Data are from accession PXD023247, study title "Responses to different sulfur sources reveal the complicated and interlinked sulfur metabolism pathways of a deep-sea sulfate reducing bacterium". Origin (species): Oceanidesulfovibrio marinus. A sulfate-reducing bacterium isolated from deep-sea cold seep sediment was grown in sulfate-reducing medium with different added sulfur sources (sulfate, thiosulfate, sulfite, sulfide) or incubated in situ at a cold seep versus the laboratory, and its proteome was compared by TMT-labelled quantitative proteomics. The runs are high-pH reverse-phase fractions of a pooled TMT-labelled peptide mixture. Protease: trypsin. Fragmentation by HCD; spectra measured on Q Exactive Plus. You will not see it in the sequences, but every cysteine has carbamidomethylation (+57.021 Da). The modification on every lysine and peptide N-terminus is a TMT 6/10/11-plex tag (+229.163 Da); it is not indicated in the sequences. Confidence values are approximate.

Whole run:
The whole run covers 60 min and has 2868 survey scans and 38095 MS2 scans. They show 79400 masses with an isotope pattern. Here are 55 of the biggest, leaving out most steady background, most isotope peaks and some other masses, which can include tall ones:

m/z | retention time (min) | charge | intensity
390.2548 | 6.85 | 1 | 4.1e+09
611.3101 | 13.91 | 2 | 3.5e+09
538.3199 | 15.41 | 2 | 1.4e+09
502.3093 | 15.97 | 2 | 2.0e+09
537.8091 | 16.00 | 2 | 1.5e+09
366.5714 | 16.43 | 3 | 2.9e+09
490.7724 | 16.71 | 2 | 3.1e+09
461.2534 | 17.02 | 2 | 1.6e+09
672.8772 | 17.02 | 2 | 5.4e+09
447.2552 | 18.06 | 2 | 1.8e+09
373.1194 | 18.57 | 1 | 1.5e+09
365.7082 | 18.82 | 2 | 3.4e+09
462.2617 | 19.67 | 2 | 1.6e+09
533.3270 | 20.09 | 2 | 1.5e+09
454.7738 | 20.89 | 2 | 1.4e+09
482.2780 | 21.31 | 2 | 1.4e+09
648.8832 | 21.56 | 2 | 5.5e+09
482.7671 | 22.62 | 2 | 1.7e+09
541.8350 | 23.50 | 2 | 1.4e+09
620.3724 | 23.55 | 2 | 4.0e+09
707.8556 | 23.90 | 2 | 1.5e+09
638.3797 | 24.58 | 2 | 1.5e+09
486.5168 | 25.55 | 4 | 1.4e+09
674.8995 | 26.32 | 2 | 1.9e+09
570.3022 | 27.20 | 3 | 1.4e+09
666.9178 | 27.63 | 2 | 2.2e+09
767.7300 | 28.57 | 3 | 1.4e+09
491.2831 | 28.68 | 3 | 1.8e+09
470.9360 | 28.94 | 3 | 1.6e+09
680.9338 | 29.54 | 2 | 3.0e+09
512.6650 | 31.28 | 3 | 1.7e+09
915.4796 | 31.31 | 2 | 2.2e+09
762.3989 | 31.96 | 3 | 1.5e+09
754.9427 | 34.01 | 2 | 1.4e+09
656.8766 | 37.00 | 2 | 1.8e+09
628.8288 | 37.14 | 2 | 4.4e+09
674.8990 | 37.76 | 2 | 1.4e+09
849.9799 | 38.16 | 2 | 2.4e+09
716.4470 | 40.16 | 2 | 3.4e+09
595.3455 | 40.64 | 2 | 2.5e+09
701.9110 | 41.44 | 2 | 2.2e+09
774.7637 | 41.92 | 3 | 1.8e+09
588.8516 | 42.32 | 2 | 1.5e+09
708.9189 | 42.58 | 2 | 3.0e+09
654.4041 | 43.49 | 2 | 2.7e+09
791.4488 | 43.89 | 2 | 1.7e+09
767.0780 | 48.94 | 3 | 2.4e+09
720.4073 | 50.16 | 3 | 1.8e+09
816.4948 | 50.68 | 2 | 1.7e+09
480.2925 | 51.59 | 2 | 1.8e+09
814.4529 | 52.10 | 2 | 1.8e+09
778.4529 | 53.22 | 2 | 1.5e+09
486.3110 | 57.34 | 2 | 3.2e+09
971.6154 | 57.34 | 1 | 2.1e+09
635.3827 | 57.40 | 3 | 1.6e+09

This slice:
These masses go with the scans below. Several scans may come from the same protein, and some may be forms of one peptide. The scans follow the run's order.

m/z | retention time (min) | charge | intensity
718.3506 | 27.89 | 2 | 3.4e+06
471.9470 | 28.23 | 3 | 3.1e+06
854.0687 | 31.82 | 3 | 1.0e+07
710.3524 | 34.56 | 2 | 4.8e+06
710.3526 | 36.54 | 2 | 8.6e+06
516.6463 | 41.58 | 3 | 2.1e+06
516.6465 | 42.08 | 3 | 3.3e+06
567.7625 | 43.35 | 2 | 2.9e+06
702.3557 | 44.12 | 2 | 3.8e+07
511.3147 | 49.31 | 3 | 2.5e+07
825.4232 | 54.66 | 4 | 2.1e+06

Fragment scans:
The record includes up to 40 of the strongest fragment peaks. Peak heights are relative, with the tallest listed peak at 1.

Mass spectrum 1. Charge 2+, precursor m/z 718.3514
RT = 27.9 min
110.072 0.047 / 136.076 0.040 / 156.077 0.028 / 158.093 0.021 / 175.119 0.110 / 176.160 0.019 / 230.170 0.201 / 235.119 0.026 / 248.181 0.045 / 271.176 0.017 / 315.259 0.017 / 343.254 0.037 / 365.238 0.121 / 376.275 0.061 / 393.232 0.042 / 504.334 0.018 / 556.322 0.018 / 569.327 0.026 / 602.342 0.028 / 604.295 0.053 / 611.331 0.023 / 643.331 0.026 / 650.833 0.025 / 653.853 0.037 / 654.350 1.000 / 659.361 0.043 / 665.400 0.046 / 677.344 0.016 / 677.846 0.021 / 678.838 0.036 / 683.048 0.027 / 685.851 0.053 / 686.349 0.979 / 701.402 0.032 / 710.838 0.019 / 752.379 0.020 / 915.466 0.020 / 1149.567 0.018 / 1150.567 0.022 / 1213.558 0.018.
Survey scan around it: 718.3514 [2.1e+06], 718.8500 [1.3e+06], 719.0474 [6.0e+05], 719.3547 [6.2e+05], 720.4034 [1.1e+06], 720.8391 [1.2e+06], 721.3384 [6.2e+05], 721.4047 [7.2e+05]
Fragment matches:
ion	m/z
y1	175.119
b1	393.232
y1-NH3	158.093
y2-NH3	271.176
y5-CH4SO	556.322
b4-CH4SO	752.379
a1	365.238
precursor-CH4SO²⁺	686.349
Y immonium	136.076
intact tag	230.170
Putative IDs:
1. YM[Oxidation]FEM[Oxidation]ANIR (prob. 90%)
Source protein: Disulfide reductase (DQK91_21720, A0A6P1ZBR9)

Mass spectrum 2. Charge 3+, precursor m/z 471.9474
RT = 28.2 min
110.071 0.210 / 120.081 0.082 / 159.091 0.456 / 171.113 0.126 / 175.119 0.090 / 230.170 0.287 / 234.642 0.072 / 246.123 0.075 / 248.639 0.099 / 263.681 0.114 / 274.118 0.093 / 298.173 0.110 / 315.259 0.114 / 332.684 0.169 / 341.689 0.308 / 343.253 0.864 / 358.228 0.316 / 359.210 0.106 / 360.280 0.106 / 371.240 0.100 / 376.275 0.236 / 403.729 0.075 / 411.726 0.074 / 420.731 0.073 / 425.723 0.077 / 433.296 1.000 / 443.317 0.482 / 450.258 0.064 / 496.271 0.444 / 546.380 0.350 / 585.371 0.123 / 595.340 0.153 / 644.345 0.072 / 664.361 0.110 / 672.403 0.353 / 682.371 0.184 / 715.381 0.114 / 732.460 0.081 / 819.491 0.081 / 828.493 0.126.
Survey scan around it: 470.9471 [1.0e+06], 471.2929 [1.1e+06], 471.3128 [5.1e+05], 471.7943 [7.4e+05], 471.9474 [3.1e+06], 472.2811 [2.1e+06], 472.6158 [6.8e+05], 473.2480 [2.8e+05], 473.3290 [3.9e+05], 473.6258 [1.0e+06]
Fragment matches:
ion	m/z
y1	376.275
y2	433.296
y3	546.380
y4	732.460
y5	819.491
b1	359.210
b2	496.271
b2²⁺	248.639
b3	595.340
b3²⁺	298.173
b4	682.371
b4²⁺	341.689
b4-H2O	664.361
b4-H2O²⁺	332.684
b5-H2O²⁺	425.723
IG internal	171.113
SW-CO internal	246.123
SW internal	274.118
H immonium	110.071
W immonium	159.091
intact tag	230.170
Putative IDs:
1. EHVSWIGK (prob. 99%)
Source protein: Disulfide reductase (DQK91_21720, A0A6P1ZBR9)

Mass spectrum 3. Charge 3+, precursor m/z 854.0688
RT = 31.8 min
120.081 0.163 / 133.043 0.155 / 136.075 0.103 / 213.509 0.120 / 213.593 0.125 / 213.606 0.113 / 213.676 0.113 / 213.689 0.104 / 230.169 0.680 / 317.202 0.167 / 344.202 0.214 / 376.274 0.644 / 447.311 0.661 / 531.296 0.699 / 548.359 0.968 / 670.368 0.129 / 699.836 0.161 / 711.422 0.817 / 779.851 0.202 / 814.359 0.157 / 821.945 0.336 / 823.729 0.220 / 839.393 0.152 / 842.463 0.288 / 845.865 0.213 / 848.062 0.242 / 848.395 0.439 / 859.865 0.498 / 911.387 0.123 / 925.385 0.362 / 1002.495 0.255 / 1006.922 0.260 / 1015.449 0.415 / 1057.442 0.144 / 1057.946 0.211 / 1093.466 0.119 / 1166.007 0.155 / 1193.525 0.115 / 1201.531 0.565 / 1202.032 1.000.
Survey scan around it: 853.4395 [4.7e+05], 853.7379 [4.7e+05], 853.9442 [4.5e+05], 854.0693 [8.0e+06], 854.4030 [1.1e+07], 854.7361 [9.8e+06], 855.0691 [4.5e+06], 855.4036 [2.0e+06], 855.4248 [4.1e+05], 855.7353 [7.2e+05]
Fragment matches:
ion	m/z
y1	376.274
y2	447.311
y3	548.359
y4	711.422
y5	842.463
y6	1002.495
y14²⁺	1015.449
b1	317.202
b3	531.296
b4²⁺	344.202
b10²⁺	699.836
b11²⁺	779.851
b12²⁺	859.865
b13²⁺	925.385
b14²⁺	1006.922
b15²⁺	1057.442
b4-NH3	670.368
precursor-H2O³⁺	848.062
precursor-NH3³⁺	848.395
F immonium	120.081
C(cam) immonium	133.043
Y immonium	136.075
intact tag	230.169
b15²⁺+i	1057.946
Putative IDs:
1. SVDRPYCSGFCCMYTAK (prob. 99%)
Source protein: Disulfide reductase (DQK91_21720, A0A6P1ZBR9)

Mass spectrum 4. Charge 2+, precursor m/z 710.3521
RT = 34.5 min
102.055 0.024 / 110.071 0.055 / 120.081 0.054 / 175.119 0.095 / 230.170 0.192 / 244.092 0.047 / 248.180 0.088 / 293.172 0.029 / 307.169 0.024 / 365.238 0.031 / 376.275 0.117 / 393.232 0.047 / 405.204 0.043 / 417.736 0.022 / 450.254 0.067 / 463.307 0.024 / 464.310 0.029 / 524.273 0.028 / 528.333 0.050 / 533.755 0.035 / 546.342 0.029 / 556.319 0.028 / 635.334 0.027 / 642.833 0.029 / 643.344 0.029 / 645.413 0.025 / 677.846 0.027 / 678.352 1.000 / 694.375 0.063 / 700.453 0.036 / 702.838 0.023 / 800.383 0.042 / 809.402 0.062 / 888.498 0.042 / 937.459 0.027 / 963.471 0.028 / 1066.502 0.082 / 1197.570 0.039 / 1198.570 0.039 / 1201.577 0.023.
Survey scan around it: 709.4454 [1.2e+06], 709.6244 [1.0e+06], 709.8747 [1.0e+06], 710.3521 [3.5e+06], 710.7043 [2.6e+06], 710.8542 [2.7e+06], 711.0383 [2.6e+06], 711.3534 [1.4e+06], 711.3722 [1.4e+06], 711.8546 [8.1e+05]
Fragment matches:
ion	m/z
y1	175.119
b1	393.232
b2	524.273
b4	800.383
y5-CH4SO	556.319
y8-CH4SO	963.471
a1	365.238
a3	643.344
precursor-CH4SO²⁺	678.352
E immonium	102.055
F immonium	120.081
intact tag	230.170
Putative IDs:
1. YMFEM[Oxidation]ANIR (prob. 90%)
Source protein: Disulfide reductase (DQK91_21720, A0A6P1ZBR9)

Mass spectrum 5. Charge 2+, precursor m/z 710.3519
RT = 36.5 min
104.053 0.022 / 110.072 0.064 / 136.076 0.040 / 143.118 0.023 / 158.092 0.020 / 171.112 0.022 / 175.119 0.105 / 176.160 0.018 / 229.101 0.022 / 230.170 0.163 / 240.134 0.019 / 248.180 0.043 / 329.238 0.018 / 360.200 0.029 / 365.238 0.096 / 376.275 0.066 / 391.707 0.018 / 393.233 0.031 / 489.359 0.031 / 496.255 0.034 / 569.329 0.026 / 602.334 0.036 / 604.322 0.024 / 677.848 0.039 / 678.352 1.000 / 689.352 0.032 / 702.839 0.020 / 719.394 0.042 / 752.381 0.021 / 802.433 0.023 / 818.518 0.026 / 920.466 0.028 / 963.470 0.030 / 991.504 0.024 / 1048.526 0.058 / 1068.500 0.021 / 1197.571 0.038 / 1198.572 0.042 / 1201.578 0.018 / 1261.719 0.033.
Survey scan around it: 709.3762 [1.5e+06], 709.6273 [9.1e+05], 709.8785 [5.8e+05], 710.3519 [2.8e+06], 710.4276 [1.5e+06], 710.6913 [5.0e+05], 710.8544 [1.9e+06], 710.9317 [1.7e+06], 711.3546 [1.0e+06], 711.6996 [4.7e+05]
Fragment matches:
ion	m/z
y1	175.119
y5	604.322
b1	393.233
y1-NH3	158.092
y8-CH4SO	963.470
b4-CH4SO	752.381
b7-CH4SO	1068.500
a1	365.238
precursor-CH4SO²⁺	678.352
M immonium	104.053
Y immonium	136.076
intact tag	230.170
Putative IDs:
1. YM[Oxidation]FEMANIR (prob. 85%)
Source protein: Disulfide reductase (DQK91_21720, A0A6P1ZBR9)

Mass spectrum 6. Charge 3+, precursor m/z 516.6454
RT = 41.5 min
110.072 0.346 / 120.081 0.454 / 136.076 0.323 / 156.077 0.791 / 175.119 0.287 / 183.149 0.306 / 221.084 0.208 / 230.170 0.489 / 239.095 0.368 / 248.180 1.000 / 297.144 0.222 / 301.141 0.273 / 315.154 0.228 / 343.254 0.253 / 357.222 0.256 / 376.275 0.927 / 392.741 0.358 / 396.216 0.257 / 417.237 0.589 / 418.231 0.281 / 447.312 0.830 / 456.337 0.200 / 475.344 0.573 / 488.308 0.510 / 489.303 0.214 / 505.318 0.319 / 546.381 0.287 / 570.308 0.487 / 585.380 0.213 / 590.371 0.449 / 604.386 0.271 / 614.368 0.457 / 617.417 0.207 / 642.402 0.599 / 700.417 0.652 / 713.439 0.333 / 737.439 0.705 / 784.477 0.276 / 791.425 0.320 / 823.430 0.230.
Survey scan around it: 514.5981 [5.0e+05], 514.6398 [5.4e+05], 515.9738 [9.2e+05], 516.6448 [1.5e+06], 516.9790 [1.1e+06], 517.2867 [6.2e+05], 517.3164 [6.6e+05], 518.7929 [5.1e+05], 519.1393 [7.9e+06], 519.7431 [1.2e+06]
Fragment matches:
ion	m/z
y1	376.275
y2	447.312
y3	546.381
y4	617.417
b4	614.368
b5	713.439
b6	784.477
intact tag	230.170
Putative IDs:
1. AAELVAM[Oxidation]AVAK (prob. 99%)
Source protein: Disulfide reductase (DQK91_21720, A0A6P1ZBR9)

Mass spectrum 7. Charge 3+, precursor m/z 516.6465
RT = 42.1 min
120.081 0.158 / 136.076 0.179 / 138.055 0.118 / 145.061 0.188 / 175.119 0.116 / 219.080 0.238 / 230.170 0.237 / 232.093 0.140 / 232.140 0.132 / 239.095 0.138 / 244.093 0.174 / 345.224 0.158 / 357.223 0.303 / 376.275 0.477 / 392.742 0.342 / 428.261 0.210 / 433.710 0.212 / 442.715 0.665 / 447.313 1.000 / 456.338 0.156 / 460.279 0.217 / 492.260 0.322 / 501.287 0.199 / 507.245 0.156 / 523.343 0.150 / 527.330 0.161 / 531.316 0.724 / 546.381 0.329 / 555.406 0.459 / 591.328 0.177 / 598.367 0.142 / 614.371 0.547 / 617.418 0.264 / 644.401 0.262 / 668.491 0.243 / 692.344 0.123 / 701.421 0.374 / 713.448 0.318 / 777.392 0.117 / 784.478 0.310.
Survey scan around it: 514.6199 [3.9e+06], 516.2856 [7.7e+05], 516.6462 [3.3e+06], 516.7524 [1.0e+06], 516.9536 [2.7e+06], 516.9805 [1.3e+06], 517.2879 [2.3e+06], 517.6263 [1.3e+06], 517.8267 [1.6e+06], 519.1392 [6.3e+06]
The same precursor as scan 6. Shared peaks include scan 6's b4, b6, y1, y2, y3 and y4.
Fragment matches:
ion	m/z
y1	376.275
y2	447.313
y3	546.381
y4	617.418
b3	501.287
b4	614.371
b6	784.478
intact tag	230.170
Putative IDs:
1. AAELVAM[Oxidation]AVAK (prob. 99%)
Source protein: Disulfide reductase (DQK91_21720, A0A6P1ZBR9)

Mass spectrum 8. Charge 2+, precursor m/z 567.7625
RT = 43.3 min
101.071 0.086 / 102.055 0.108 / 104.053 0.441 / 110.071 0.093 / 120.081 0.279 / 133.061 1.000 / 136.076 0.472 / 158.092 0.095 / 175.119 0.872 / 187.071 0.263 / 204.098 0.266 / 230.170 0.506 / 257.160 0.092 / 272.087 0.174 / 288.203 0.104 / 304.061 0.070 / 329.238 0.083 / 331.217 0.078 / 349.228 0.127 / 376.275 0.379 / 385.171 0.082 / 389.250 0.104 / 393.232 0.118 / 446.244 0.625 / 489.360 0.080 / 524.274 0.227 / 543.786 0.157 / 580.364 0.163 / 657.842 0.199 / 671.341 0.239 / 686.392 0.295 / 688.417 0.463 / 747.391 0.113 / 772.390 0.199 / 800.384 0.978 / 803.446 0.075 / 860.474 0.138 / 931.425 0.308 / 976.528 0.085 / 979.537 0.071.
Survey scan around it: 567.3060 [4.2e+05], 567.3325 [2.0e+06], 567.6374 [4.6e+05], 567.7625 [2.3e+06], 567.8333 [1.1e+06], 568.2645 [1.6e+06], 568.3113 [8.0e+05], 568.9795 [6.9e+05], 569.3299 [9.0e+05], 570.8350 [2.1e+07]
Compared with scan 4, this peptide measures about 285.18 Da lighter. The peaks in common include scan 4's b1, b2 and b4.
Fragment matches:
ion	m/z
y1	133.061
y2	204.098
b1	393.232
b2	524.274
b3	671.341
b4	800.384
b5	931.425
y2-NH3	187.071
a4	772.390
E immonium	102.055
M immonium	104.053
F immonium	120.081
Y immonium	136.076
intact tag	230.170
Putative IDs:
1. YMFEMAN (prob. 99%)
Source protein: Disulfide reductase (DQK91_21720, A0A6P1ZBR9)

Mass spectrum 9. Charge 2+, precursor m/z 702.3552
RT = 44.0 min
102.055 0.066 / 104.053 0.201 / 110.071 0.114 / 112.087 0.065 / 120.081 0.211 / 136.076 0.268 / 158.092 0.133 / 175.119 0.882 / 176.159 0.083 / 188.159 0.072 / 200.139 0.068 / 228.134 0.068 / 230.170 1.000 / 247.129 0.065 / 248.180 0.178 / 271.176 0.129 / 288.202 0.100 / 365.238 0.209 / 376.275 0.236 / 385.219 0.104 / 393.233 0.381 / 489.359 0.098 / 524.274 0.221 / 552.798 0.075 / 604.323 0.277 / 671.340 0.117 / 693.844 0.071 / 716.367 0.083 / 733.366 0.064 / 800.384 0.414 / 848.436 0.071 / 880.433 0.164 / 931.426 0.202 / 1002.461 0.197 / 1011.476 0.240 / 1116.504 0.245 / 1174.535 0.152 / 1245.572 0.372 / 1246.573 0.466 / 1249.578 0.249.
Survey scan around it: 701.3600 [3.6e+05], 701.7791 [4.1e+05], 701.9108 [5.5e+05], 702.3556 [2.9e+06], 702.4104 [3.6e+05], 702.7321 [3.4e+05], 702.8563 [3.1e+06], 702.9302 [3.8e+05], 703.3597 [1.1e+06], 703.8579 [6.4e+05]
Relative to scan 5, this peptide measures about 15.99 Da lighter. The peaks in common include that scan's b1, y1 and y5.
Fragment matches:
ion	m/z
y1	175.119
y2	288.202
y5	604.323
y6	733.366
y7	880.433
y8	1011.476
b1	393.233
b2	524.274
b3	671.340
b4	800.384
b5	931.426
b6	1002.461
b7	1116.504
y1-NH3	158.092
y2-NH3	271.176
y3-NH3	385.219
a1	365.238
precursor-NH3²⁺	693.844
NI-CO internal	200.139
NI internal	228.134
E immonium	102.055
M immonium	104.053
R-NH3 immonium	112.087
F immonium	120.081
Y immonium	136.076
intact tag	230.170
Putative IDs:
1. YMFEMANIR (prob. 99%)
Source protein: Disulfide reductase (DQK91_21720, A0A6P1ZBR9)

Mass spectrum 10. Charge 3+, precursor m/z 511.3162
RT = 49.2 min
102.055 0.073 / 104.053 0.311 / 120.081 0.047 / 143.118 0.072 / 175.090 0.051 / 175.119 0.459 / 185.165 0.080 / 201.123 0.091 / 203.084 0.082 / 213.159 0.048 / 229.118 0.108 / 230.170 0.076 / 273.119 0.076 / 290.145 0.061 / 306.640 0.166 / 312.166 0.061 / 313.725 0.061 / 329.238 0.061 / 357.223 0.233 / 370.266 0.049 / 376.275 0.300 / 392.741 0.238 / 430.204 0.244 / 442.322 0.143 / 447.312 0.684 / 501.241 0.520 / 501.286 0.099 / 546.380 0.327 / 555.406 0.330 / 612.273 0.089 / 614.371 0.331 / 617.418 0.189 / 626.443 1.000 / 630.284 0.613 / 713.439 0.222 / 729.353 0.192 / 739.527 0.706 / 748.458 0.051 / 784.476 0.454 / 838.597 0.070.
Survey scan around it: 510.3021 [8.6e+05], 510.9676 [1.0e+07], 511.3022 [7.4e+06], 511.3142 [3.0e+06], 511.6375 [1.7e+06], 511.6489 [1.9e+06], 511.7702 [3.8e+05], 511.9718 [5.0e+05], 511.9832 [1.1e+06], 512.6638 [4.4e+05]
Against scan 6, the neutral mass is about 15.99 Da lighter. Recurring here: scan 6's b4, b5, b6, y1, y2, y3 and y4.
Fragment matches:
ion	m/z
y1	376.275
y2	447.312
y3	546.380
y4	617.418
y5	748.458
b3	501.286
b4	614.371
b5	713.439
b6	784.476
E immonium	102.055
M immonium	104.053
intact tag	230.170
Putative IDs:
1. AAELVAMAVAK (prob. 99%)
Source protein: Disulfide reductase (DQK91_21720, A0A6P1ZBR9)

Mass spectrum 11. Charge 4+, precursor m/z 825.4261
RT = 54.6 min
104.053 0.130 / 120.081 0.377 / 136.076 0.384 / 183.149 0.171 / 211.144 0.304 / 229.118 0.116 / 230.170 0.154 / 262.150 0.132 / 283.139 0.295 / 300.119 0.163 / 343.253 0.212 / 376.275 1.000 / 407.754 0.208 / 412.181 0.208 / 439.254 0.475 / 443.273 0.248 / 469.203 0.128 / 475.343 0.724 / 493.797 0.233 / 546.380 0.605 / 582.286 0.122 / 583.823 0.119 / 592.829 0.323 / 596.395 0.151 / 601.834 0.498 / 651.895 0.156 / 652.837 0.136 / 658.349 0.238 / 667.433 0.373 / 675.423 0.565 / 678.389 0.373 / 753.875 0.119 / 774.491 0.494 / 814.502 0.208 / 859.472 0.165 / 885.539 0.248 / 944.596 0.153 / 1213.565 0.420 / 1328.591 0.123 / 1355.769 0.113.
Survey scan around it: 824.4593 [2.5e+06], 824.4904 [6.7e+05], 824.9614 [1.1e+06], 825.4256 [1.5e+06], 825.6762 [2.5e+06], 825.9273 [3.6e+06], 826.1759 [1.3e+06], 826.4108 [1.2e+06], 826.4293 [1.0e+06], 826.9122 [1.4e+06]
Fragment matches:
ion	m/z
y1	376.275
y2	475.343
y3	546.380
y4	675.423
y5	774.491
y7	944.596
y11	1355.769
y11²⁺	678.389
b1	343.253
b4	596.395
b5	667.433
b6	814.502
b7	885.539
VE internal	229.118
PGQ internal	283.139
EPGQ internal	412.181
PGQEG internal	469.203
PGQEGI internal	582.286
M immonium	104.053
F immonium	120.081
Y immonium	136.076
intact tag	230.170
Putative IDs:
1. LPGVAFATDTMYACSEPGQEGIVEAVK (prob. 90%)
Source protein: Disulfide reductase (DQK91_21720, A0A6P1ZBR9)

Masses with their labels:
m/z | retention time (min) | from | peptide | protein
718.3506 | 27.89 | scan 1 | YM[Oxidation]FEM[Oxidation]ANIR | Disulfide reductase (A0A6P1ZBR9)
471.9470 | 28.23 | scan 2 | EHVSWIGK | Disulfide reductase (A0A6P1ZBR9)
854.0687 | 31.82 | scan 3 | SVDRPYCSGFCCMYTAK | Disulfide reductase (A0A6P1ZBR9)
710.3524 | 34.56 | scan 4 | YMFEM[Oxidation]ANIR | Disulfide reductase (A0A6P1ZBR9)
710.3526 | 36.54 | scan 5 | YM[Oxidation]FEMANIR | Disulfide reductase (A0A6P1ZBR9)
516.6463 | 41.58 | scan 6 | AAELVAM[Oxidation]AVAK | Disulfide reductase (A0A6P1ZBR9)
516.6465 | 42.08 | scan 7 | AAELVAM[Oxidation]AVAK | Disulfide reductase (A0A6P1ZBR9)
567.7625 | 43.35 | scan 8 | YMFEMAN | Disulfide reductase (A0A6P1ZBR9)
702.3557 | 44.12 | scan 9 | YMFEMANIR | Disulfide reductase (A0A6P1ZBR9)
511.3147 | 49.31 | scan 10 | AAELVAMAVAK | Disulfide reductase (A0A6P1ZBR9)
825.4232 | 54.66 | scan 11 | LPGVAFATDTMYACSEPGQEGIVEAVK | Disulfide reductase (A0A6P1ZBR9)

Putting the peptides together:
- Scans 1, 2, 3, 4, 5, 6, 7, 8, 9, 10 and 11: 6 peptides of Disulfide reductase (DQK91_21720, A0A6P1ZBR9). These scans cover residues 30-56, 89-105, 114-124 and 395-411 of its 659 residues.